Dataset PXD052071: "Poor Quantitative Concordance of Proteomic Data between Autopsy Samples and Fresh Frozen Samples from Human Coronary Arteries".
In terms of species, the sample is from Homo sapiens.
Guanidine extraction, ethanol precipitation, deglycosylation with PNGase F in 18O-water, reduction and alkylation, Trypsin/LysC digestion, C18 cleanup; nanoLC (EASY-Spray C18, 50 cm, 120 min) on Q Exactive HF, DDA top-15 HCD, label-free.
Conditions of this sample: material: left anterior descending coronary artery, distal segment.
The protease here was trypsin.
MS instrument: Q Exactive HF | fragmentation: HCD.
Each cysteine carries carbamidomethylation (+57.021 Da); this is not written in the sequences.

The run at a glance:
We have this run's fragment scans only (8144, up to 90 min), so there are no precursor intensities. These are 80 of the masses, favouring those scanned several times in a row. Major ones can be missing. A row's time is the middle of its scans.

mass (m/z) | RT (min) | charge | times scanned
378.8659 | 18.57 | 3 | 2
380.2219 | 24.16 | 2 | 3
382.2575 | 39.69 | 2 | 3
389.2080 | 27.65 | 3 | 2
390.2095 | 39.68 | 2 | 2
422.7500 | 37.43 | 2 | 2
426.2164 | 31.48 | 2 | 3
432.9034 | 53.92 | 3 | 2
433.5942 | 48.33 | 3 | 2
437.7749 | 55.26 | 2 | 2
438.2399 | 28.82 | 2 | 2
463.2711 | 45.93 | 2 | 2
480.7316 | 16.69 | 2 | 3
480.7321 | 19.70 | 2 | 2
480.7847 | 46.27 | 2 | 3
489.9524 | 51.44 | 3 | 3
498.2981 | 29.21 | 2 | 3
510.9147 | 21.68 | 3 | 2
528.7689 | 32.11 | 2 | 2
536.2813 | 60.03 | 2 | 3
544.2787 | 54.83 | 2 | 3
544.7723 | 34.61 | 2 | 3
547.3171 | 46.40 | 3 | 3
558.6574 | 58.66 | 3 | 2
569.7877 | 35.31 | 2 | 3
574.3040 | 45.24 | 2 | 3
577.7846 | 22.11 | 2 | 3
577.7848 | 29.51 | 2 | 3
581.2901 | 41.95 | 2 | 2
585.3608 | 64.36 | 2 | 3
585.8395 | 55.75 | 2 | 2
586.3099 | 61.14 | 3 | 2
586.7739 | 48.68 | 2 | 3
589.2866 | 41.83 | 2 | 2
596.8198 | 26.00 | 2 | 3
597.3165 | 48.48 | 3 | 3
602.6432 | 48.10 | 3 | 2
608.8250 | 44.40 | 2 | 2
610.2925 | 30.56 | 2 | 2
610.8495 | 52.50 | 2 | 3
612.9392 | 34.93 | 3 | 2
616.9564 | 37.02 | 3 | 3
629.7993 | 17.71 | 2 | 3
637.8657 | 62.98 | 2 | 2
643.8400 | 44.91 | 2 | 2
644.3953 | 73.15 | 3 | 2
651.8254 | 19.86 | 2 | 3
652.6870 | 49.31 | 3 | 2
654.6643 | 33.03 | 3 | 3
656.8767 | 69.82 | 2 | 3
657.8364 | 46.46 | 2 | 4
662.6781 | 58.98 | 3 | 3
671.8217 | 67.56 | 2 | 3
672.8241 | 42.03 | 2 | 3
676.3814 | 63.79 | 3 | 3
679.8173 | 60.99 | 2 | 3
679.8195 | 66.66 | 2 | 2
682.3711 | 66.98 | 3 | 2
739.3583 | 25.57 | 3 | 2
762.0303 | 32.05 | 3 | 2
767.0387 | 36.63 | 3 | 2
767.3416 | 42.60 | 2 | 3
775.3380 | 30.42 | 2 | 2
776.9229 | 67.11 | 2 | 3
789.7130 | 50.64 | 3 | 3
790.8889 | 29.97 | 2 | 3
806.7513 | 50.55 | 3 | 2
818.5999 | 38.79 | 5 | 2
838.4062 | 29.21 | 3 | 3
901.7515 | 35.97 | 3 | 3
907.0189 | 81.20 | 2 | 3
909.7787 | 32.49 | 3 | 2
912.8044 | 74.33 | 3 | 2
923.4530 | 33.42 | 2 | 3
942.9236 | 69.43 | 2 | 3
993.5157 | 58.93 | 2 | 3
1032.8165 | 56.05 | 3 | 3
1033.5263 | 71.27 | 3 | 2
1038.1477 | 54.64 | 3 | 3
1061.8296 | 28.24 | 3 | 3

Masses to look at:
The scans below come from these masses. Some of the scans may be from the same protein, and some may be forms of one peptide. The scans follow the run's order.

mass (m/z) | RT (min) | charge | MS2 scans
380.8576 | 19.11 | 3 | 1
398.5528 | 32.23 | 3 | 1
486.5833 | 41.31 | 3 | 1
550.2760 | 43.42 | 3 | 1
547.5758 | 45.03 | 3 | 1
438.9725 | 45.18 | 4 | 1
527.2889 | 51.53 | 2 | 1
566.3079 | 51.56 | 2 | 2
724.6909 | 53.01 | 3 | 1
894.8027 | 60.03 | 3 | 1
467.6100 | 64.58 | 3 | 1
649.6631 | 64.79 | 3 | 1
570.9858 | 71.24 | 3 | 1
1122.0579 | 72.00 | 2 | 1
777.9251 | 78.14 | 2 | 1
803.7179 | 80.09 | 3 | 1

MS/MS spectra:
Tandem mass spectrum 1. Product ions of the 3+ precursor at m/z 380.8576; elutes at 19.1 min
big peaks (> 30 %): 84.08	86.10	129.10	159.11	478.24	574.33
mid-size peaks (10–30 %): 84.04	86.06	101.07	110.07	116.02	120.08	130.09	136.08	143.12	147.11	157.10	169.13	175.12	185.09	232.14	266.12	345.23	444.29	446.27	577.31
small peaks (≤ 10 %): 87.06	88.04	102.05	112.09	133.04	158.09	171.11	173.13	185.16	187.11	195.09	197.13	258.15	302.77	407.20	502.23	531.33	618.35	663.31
Fragment assignments: 86.10: imm(L/I), 175.12: y1, 345.23: y3, 110.07: imm(H), 232.14: y2, 266.12: b3, 444.29: y4, 158.09: y1-NH3, 195.09: b2, 531.33: y5, 618.35: y6, 133.04: imm(C(cam)), 112.09: imm(R-NH3)
Possible sequences: {"GHAPCSSVLGR": 0.99}
Protein: Latent-transforming growth factor beta-binding protein 2 (LTBP2, Q14767)

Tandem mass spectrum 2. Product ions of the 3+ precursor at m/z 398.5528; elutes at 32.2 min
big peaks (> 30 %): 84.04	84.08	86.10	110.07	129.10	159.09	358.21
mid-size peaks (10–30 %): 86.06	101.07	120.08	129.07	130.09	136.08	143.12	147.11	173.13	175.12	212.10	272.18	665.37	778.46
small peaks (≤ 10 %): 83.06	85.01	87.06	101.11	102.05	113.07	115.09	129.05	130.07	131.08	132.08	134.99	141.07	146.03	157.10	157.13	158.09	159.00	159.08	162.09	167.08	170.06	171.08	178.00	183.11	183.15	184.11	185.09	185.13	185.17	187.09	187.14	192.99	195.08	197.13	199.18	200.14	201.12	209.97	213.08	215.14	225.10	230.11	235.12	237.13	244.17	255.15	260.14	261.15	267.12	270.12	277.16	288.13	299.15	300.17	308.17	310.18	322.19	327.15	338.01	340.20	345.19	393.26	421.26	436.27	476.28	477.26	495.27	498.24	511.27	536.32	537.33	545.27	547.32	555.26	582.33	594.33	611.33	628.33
Fragment assignments: 86.10: imm(L/I), 110.07: imm(H), 84.08: imm(K-NH3), 159.09: imm(W), 358.21: y3, 129.10: y1-H2O, 129.07: b2, 101.07: a2, 147.11: y1, 665.37: y6, 130.09: y1-NH3, 212.10: b3-H2O, 778.46: y7, 308.17: int. AVH, 495.27: y4, 477.26: y4-H2O, 594.33: y5, 421.26: int. LAVH, 261.15: y2, 511.27: b5-H2O, 230.11: b3, 87.06: imm(N), 340.20: y3-H2O, 131.08: y2 2+, 101.11: imm(K)
Possible sequences: {"AGTWLAVHPNK": 0.99}
Protein: Sushi domain-containing protein 2 (SUSD2, Q9UGT4)

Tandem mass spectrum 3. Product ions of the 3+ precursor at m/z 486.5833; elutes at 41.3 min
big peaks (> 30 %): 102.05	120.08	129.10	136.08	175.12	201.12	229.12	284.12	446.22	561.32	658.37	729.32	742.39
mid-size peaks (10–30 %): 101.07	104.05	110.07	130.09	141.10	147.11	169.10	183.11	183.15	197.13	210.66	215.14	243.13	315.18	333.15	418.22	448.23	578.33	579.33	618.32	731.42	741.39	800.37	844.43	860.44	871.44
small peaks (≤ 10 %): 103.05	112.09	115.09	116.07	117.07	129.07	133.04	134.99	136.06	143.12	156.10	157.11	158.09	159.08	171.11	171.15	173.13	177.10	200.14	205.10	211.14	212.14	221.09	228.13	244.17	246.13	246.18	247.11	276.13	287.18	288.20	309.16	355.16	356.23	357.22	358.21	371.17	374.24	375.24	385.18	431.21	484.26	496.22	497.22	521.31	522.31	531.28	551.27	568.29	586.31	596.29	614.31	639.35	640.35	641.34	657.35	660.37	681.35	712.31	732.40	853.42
Fragment assignments: 658.37: y5, 446.22: b4, 561.32: y4, 175.12: y1, 284.12: int. PAD, 448.23: y3, 418.22: a4, 844.43: y7, 315.18: b3, 104.05: imm(M), 800.37: b8, 614.31: b6, 586.31: a6, 112.09: imm(R-NH3), 641.34: y5-NH3, 431.21: y3-NH3, 158.09: b3 2+, 288.20: y2, 287.18: a3, 371.17: int. PLC, 596.29: b6-H2O, 484.26: int. PLCL, 712.31: b7-NH3, 157.11: y1-H2O, 133.04: imm(C(cam)), 355.16: int. PADA
Possible sequences: {"RSAMPADAPLCLR": 0.99}
Protein: Fibromodulin (FMOD, Q06828)

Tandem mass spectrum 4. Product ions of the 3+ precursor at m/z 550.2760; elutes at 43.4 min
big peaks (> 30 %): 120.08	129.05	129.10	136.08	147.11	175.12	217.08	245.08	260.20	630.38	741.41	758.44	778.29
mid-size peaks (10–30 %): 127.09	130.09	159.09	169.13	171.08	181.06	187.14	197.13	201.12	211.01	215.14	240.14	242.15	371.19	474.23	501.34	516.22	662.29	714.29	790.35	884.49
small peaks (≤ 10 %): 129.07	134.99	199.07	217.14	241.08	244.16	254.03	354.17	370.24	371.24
Fragment assignments: 129.10: y1-H2O, 217.08: a2, 778.29: b6, 758.44: y6, 147.11: y1, 741.41: y6-NH3, 260.20: y2, 245.08: b2, 630.38: y5, 130.09: y1-NH3, 501.34: y4, 714.29: b6-CH4SO, 370.24: y3-H2O
Possible sequences: {"DEEKM[+15.9949]ELQEIQLK": 0.50, "DEEKM[+15.9949]EIQEIQLK": 0.50}
I/L variants: identical fragment masses.
Protein: Tropomyosin alpha-1 chain (TPM1, P09493) (or a close relative)

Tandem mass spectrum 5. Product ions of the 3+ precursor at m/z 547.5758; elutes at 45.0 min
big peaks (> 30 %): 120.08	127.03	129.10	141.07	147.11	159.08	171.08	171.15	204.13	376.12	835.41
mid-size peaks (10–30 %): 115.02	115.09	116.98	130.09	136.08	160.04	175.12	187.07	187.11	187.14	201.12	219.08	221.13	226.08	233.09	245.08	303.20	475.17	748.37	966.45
Fragment assignments: 129.10: y1-H2O, 835.41: y8, 204.13: y2, 159.08: a2, 376.12: int. DME, 147.11: y1, 303.20: y3, 187.07: b2, 966.45: y9, 130.09: y1-NH3, 748.37: y7, 187.11: y2-NH3
Possible sequences: {"ADMEDLMSSKDDVGK": 0.99}
Protein: Myosin-10 (MYH10, P35580)

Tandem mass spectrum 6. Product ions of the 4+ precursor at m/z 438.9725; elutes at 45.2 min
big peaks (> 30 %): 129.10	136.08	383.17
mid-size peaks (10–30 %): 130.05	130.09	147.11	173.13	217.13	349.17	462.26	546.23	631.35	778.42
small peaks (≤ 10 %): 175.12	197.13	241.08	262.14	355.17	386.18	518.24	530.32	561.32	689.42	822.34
Fragment assignments: 129.10: y1-H2O, 136.08: imm(Y), 383.17: b3-H2O, 147.11: y1, 130.09: y1-NH3, 349.17: y3, 546.23: b4-H2O, 462.26: y4, 561.32: y5, 262.14: y2, 689.42: y6, 822.34: b6
Possible sequences: {"EDRYEEEIKVLSDK": 0.99}
Protein: Tropomyosin alpha-1 chain (TPM1, P09493)

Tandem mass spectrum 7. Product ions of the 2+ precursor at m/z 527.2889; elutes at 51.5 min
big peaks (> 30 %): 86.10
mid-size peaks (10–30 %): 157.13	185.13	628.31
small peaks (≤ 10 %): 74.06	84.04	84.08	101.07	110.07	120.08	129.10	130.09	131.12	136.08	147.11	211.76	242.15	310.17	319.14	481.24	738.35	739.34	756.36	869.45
Fragment assignments: 86.10: imm(L/I), 157.13: a2, 185.13: b2, 628.31: y5, 739.34: y6-NH3, 756.36: y6, 84.08: imm(K-NH3), 84.04: imm(Q-NH3), 869.45: y7, 481.24: y4, 129.10: y1-H2O, 147.11: y1, 101.07: imm(Q), 242.15: int. IQ, 136.08: imm(Y), 120.08: imm(F), 130.09: y1-NH3, 319.14: int. FGN, 310.17: y2
Possible sequences: {"LAIQFGNYK": 0.99}
Protein: Biglycan (BGN, P21810)

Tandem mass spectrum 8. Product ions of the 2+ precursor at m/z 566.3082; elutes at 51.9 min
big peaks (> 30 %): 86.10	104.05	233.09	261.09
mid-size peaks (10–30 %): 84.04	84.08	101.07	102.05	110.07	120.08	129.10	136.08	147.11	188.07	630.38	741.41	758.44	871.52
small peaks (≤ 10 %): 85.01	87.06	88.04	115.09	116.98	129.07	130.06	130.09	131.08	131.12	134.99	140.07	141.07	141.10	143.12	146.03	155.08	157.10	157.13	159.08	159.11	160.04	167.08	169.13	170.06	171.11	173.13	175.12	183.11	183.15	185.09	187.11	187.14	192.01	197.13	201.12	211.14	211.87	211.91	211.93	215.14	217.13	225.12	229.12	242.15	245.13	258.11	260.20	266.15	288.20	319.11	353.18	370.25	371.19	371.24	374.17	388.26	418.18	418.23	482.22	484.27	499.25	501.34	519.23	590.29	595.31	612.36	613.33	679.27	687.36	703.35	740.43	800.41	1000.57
Fragment assignments: 86.10: imm(L/I), 104.05: imm(M), 261.09: b2, 233.09: a2, 84.08: imm(K-NH3), 129.10: y1-H2O, 84.04: imm(E-H2O), 871.52: y7, 758.44: y6, 630.38: y5, 147.11: y1, 102.05: imm(E), 101.07: imm(Q), 741.41: y6-NH3, 242.15: int. LQ, 130.09: y1-NH3, 388.26: y3, 501.34: y4, 260.20: y2, 1000.57: y8, 258.11: int. QE, 370.25: y3-H2O, 740.43: y6-H2O, 499.25: int. QEIQ, 374.17: b3, 484.27: int. LQEI
Possible sequences: {"MELQEIQLK": 0.50, "MEIQEIQLK": 0.50}
I/L variants: identical fragment masses.
Protein: Tropomyosin alpha-1 chain (TPM1, P09493) (or a close relative)

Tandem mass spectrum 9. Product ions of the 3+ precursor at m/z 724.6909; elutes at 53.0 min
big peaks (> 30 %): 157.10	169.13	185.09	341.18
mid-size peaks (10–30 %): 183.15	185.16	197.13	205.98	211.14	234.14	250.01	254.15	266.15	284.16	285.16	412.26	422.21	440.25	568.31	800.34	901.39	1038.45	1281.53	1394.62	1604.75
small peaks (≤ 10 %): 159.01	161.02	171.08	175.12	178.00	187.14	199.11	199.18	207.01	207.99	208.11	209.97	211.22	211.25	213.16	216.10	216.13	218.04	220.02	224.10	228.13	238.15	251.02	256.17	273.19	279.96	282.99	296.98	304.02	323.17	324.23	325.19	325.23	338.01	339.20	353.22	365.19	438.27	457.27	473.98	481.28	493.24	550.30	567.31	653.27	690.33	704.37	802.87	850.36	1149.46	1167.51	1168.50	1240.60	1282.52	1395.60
Fragment assignments: 157.10: a2, 185.09: b2, 341.18: b4, 169.13: int. PV-CO, 234.14: y2, 1604.75: y14, 183.15: int. PI-CO, 266.15: b3-H2O, 211.14: int. PI, 412.26: a5, 284.16: b3, 901.39: y8, 285.16: int. GVQ, 440.25: b5, 1281.53: y11, 1038.45: y9, 1394.62: y12, 568.31: b6, 254.15: int. PVG, 800.34: y7, 197.13: int. PV, 422.21: y4, 653.27: y6, 493.24: y5, 256.17: a3, 228.13: int. VQ, 353.22: int. PVGV, 324.23: int. PIL, 550.30: b6-H2O, 216.13: y2-H2O, 365.19: y3, 481.28: int. PVGVQ, 325.19: int. VQP, 802.87: y14 2+, 323.17: b4-H2O, 704.37: int. PILNEH, 339.20: int. QPI, 438.27: int. VQPI
Possible sequences: {"SPVGVQPILNEHTFCAGMSK": 0.99}
Protein: Haptoglobin (HP, P00738)

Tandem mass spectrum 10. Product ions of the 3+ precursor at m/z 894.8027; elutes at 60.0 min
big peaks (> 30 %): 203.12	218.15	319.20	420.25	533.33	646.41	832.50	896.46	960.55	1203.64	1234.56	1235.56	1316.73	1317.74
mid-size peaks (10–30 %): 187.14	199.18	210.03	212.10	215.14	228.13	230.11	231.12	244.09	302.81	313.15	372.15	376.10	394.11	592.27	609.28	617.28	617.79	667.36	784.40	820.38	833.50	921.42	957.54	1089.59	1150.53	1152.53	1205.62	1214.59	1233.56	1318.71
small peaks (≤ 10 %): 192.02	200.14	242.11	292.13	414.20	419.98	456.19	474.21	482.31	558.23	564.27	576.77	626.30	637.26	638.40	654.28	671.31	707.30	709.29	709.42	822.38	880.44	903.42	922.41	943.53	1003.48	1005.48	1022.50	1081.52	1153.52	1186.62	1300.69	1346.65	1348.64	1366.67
Fragment assignments: 1203.64: y10, 420.25: y4, 533.33: y5, 646.41: y6, 832.50: y7, 1317.74: y11 M+1, 218.15: y2, 203.12: a2, 319.20: y3, 1316.73: y11, 1235.56: b12-NH3 M+1, 960.55: y8, 1234.56: b12-NH3, 1233.56: b12-H2O, 1089.59: y9, 187.14: int. LT-CO, 215.14: int. LT, 1150.53: b11, 231.12: b2, 212.10: int. TGA-H2O, 617.79: b12-NH3 2+, 228.13: int. IN, 244.09: int. NE, 372.15: int. NEQ, 617.28: b12-H2O 2+, 592.27: b5, 921.42: b8, 230.11: int. TGA, 820.38: b7, 1186.62: y10-NH3, 200.14: y2-H2O, 558.23: int. NEQW, 903.42: b8-H2O, 564.27: a5, 1346.65: b13-H2O, 707.30: b6, 943.53: y8-NH3, 626.30: b12 2+
Possible sequences: {"MVSHHN[+0.9840]LTTGATLINEQWLLTTAK via the M+2 peak": 0.90}
Protein: Haptoglobin (HP, P00738) (or a close relative)

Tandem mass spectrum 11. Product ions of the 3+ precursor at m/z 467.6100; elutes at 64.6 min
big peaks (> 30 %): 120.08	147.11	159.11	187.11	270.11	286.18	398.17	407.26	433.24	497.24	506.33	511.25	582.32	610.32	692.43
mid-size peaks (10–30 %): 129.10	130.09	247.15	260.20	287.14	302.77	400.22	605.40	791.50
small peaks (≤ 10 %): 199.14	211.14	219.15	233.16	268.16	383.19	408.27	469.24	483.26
Fragment assignments: 511.25: b5, 692.43: y6, 286.18: int. VVS, 610.32: b6, 398.17: int. PGDQ, 159.11: int. VS-CO, 270.11: int. PGD, 187.11: int. VS, 147.11: y1, 497.24: int. PGDQV, 120.08: imm(F), 407.26: y3, 506.33: y4, 433.24: int. SVVF, 582.32: a6, 260.20: y2, 129.10: y1-H2O, 247.15: int. VF, 130.09: y1-NH3, 605.40: y5, 791.50: y7, 268.16: b3, 483.26: a5, 219.15: int. VF-CO, 383.19: b4, 199.14: int. VV, 211.14: b2
Possible sequences: {"IPGDQVVSVVFIK": 0.99}
Protein: Basement membrane-specific heparan sulfate proteoglycan core protein (HSPG2, P98160)

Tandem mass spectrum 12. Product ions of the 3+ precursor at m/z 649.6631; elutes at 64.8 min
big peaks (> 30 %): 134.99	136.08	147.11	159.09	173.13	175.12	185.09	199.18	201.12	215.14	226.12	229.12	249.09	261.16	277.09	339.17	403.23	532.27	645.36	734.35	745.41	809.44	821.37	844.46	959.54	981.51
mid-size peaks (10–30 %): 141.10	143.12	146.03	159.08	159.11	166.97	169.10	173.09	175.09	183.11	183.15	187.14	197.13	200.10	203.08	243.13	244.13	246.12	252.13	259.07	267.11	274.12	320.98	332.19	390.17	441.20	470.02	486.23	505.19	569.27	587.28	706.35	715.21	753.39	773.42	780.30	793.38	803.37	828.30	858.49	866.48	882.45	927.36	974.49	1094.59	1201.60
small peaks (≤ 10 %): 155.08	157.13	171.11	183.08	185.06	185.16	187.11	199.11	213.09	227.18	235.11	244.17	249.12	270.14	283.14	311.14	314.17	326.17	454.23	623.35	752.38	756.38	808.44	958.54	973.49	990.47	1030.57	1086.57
Fragment assignments: 147.11: y1, 645.36: y6, 532.27: y5, 249.09: a2, 261.16: y2, 403.23: y4, 277.09: b2, 844.46: y8, 332.19: y3, 390.17: b3, 244.13: y2-NH3, 773.42: y7, 505.19: b4, 259.07: b2-H2O, 441.20: b4-CH4SO, 974.49: b8, 1201.60: y11, 973.49: y9, 326.17: b3-CH4SO, 213.09: b2-CH4SO, 314.17: y6-H2O 2+, 1086.57: y10, 756.38: y7-NH3
Possible sequences: {"M[+15.9949]EIDLKDLEAQIEAANK": 0.99}
Protein: Myosin-10 (MYH10, P35580)

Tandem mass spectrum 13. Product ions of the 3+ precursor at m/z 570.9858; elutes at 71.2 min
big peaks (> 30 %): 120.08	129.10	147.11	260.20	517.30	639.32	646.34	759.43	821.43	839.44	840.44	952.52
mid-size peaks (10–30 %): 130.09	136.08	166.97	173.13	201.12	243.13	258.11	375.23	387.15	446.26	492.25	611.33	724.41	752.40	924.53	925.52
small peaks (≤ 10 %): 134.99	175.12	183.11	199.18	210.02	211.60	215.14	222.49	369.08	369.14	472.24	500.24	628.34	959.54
Fragment assignments: 120.08: imm(F), 639.32: b5, 759.43: y7, 821.43: b7-H2O, 129.10: y1-H2O, 646.34: y6, 839.44: b7, 260.20: y2, 517.30: y5, 147.11: y1, 952.52: b8, 611.33: a5, 924.53: a8, 173.13: int. LS-CO, 258.11: int. AAD, 201.12: int. LS, 130.09: y1-NH3, 752.40: b6, 724.41: a6, 375.23: y3, 492.25: b4, 387.15: int. EAAD, 446.26: y4, 243.13: int. LE, 183.11: int. LS-H2O, 215.14: int. LE-CO, 959.54: y9
Possible sequences: {"RFSTFLSLLEAADLK": 0.99}
Protein: Periostin (POSTN, Q15063)

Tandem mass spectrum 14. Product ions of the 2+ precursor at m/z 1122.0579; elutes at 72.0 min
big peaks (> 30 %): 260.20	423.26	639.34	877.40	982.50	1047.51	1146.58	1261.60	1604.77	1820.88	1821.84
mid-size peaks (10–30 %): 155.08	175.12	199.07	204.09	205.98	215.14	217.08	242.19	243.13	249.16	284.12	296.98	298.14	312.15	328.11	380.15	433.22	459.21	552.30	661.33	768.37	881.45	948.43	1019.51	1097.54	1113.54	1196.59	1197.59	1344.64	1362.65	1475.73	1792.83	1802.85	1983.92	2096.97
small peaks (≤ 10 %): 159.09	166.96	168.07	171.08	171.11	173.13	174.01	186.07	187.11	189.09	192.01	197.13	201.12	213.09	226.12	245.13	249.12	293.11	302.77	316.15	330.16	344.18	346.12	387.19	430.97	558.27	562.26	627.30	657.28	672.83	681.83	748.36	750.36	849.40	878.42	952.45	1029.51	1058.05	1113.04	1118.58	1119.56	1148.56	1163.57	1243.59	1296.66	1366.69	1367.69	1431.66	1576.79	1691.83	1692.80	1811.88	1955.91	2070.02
Fragment assignments: 1261.60: b11, 260.20: y2, 1047.51: b9, 423.26: y3, 1146.58: b10, 639.34: y5, 982.50: y8, 1604.77: b14, 1820.88: b16, 877.40: b7, 948.43: b8, 1983.92: b17, 1097.54: y9, 1362.65: b12, 1475.73: b13, 768.37: y6, 380.15: int. SEY, 217.08: int. SE, 298.14: int. EVS-H2O, 312.15: int. DTL-H2O, 1113.54: parent-NH3 2+, 552.30: y4, 433.22: b3, 1344.64: b12-H2O, 1197.59: y10 M+1, 199.07: int. SE-H2O, 1196.59: y10, 2096.97: b18, 242.19: y2-H2O, 881.45: y7, 243.13: int. LE, 661.33: b5, 215.14: int. TL, 328.11: int. ESE-H2O, 1802.85: b16-H2O, 459.21: int. DTLE, 562.26: b4, 1691.83: b15, 1367.69: y12 M+1, 672.83: b12-H2O 2+, 1243.59: b11-H2O, 171.11: int. AV, 1029.51: b9-H2O, 1955.91: a17, 1366.69: y12, 748.36: b6, 1118.58: a10, 316.15: int. EVS, 293.11: int. EY, 1113.04: parent-H2O 2+, 330.16: int. DTL, 681.83: b12 2+, 346.12: int. ESE, 189.09: int. SE-CO, 187.11: int. VS, 750.36: y6-H2O, 249.12: a2, 197.13: int. TL-H2O
Possible sequences: {"EFREVSEAVVDTLESEYLK": 0.99}
Protein: Basement membrane-specific heparan sulfate proteoglycan core protein (HSPG2, P98160)

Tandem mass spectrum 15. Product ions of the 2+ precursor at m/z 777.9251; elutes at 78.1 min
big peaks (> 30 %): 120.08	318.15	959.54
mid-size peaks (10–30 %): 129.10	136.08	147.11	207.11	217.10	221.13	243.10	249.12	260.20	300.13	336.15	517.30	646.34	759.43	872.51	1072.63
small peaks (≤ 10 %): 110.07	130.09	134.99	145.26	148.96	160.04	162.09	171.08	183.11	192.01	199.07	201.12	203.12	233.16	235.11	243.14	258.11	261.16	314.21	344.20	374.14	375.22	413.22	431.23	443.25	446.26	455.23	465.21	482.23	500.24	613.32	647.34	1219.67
Relative to scan 13, the neutral mass is about 156.10 Da lighter. The peaks in common include scan 13's y1, y2, y3, y4, y5, y6, y7 and y9. Moved by the same mass: scan 13's b4 to 336.15 (b3 here).
Fragment assignments: 120.08: imm(F), 959.54: y9, 318.15: b3-H2O, 260.20: y2, 759.43: y7, 221.13: int. TF-CO, 517.30: y5, 1072.63: y10, 646.34: y6, 147.11: y1, 207.11: a2, 129.10: y1-H2O, 217.10: b2-H2O, 336.15: b3, 249.12: int. TF, 872.51: y8, 201.12: int. LS, 130.09: y1-NH3, 375.22: y3, 446.26: y4, 235.11: b2, 465.21: b4-H2O, 233.16: int. FL-CO, 243.14: int. LE, 314.21: int. LSL, 258.11: int. AAD, 183.11: int. LS-H2O, 261.16: int. FL
Possible sequences: {"FSTFLSLLEAADLK": 0.99}
Protein: Periostin (POSTN, Q15063)

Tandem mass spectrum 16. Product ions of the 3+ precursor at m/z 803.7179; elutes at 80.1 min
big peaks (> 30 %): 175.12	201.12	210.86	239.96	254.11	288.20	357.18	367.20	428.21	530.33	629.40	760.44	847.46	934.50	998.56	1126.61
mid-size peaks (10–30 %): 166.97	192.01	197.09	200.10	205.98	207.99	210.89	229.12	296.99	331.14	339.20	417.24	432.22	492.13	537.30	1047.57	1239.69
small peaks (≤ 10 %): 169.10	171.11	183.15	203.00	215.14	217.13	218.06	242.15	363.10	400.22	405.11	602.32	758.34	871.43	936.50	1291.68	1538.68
Fragment assignments: 934.50: y8, 428.21: b4, 629.40: y5, 201.12: a2, 175.12: y1, 288.20: y2, 357.18: b3, 847.46: y7, 530.33: y4, 760.44: y6, 1047.57: y9, 417.24: y3, 331.14: int. ICG, 229.12: b2, 492.13: int. SCDE, 200.10: int. QA, 218.06: int. CG, 405.11: int. CDE, 363.10: int. SCD, 871.43: b8, 400.22: y3-NH3, 242.15: int. LQ, 758.34: b7, 171.11: int. GI
Possible sequences: {"DLQAICGISCDELSSMVLELR": 0.99}
Protein: Thrombospondin-1 (THBS1, P07996)

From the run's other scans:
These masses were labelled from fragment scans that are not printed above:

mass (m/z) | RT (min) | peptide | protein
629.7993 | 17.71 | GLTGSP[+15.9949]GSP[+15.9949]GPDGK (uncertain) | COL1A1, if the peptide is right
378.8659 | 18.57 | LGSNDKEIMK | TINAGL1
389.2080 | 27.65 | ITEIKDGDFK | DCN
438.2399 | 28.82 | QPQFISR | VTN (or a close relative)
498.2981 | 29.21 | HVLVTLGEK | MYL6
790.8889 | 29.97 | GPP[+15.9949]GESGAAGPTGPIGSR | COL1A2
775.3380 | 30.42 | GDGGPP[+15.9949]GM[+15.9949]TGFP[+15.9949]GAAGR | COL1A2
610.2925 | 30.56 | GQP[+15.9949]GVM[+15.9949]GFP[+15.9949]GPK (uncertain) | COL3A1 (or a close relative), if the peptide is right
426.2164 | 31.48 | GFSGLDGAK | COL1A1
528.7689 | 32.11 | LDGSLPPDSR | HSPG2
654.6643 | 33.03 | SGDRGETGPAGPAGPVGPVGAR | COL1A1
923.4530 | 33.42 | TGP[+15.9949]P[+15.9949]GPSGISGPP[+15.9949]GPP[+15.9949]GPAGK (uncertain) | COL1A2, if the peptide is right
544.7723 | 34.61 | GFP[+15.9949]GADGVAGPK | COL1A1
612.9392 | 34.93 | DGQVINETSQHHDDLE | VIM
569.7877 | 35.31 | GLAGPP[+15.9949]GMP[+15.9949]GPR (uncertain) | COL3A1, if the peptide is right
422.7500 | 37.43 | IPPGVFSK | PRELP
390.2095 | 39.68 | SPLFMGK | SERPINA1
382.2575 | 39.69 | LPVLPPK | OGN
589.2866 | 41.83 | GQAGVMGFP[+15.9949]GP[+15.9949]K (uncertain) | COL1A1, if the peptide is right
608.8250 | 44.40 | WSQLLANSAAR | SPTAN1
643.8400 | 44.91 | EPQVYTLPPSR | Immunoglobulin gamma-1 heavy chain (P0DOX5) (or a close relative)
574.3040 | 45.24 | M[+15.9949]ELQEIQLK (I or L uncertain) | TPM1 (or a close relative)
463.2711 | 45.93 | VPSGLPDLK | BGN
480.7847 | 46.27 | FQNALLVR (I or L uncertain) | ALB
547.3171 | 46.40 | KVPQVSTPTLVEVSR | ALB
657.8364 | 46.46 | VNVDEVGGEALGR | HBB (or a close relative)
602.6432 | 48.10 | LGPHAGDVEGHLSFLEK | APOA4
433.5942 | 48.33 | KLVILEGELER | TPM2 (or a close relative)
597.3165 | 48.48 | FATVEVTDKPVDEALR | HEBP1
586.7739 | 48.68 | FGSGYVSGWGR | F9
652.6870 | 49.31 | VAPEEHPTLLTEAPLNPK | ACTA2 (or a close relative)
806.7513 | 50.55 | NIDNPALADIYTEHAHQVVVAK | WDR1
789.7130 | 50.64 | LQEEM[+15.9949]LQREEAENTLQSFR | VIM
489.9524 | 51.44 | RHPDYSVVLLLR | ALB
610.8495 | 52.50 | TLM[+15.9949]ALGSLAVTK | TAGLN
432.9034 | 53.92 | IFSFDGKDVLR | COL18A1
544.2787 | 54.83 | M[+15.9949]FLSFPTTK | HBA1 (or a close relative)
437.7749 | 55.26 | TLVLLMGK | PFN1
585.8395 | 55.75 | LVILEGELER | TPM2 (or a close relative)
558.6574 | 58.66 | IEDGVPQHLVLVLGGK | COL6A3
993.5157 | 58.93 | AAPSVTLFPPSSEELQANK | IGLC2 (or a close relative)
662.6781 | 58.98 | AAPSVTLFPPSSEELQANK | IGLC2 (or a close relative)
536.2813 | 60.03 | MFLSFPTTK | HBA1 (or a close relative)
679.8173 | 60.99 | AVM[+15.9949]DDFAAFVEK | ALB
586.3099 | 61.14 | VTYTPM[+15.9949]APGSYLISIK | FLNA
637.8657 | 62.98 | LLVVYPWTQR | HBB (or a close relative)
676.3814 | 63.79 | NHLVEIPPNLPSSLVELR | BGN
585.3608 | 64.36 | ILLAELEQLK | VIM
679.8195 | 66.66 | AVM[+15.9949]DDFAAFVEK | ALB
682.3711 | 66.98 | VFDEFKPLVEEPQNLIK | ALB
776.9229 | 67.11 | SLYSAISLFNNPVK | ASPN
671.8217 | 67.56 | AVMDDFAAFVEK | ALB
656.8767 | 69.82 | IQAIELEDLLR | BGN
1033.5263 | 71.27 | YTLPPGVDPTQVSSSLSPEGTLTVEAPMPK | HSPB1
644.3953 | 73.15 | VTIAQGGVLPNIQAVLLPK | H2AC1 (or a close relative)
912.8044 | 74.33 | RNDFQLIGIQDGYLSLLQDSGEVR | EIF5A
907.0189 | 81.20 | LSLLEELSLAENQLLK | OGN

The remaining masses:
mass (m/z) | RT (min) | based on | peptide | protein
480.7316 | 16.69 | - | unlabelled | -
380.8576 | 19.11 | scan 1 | GHAPCSSVLGR | LTBP2
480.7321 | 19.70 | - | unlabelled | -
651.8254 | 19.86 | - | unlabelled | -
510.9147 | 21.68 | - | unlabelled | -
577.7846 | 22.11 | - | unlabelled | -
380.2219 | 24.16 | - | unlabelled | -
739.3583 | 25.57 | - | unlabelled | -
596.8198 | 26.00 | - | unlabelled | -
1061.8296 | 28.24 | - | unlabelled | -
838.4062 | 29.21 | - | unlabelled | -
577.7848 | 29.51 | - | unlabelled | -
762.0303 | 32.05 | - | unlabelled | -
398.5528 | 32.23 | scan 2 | AGTWLAVHPNK | SUSD2
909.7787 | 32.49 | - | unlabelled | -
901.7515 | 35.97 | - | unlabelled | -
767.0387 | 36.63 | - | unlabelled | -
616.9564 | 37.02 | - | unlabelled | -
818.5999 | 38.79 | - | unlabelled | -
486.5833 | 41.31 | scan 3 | RSAMPADAPLCLR | FMOD
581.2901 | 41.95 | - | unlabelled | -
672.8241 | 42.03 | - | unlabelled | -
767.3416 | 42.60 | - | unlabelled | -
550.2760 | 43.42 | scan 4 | DEEKM[+15.9949]ELQEIQLK (I or L uncertain) | TPM1 (or a close relative)
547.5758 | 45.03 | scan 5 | ADMEDLMSSKDDVGK | MYH10
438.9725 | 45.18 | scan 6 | EDRYEEEIKVLSDK | TPM1
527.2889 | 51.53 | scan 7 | LAIQFGNYK | BGN
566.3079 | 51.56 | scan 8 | MELQEIQLK (I or L uncertain) | TPM1 (or a close relative)
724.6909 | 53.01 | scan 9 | SPVGVQPILNEHTFCAGMSK | HP
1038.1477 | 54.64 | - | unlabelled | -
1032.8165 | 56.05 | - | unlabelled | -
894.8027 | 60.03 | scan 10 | MVSHHN[+0.9840]LTTGATLINEQWLLTTAK via the M+2 peak | HP (or a close relative)
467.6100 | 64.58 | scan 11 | IPGDQVVSVVFIK | HSPG2
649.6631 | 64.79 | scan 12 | M[+15.9949]EIDLKDLEAQIEAANK | MYH10
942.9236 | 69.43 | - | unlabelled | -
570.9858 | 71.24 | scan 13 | RFSTFLSLLEAADLK | POSTN
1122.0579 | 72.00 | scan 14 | EFREVSEAVVDTLESEYLK | HSPG2
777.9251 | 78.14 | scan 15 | FSTFLSLLEAADLK | POSTN
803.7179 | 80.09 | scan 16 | DLQAICGISCDELSSMVLELR | THBS1

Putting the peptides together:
- Scans 4, 6 and 8: 3 peptides of Tropomyosin alpha-1 chain (TPM1, P09493). These scans cover residues 137-149 and 218-231 of its 284 residues. 2 of the peptides could also come from a close relative.
- Scans 5 and 12: 2 peptides of Myosin-10 (MYH10, P35580). These scans cover residues 1511-1525 and 1622-1638 of its 1976 residues.
- Scans 9 and 10: 2 peptides of Haptoglobin (HP, P00738). These scans cover residues 179-202 and 326-345 of its 406 residues. 1 of the peptides could also come from a close relative.
- Scans 11 and 14: 2 peptides of Basement membrane-specific heparan sulfate proteoglycan core protein (HSPG2, P98160). These scans cover residues 107-138 of its 4391 residues.
- Scans 13 and 15: 2 peptides of Periostin (POSTN, Q15063). These scans cover residues 508-522 of its 836 residues.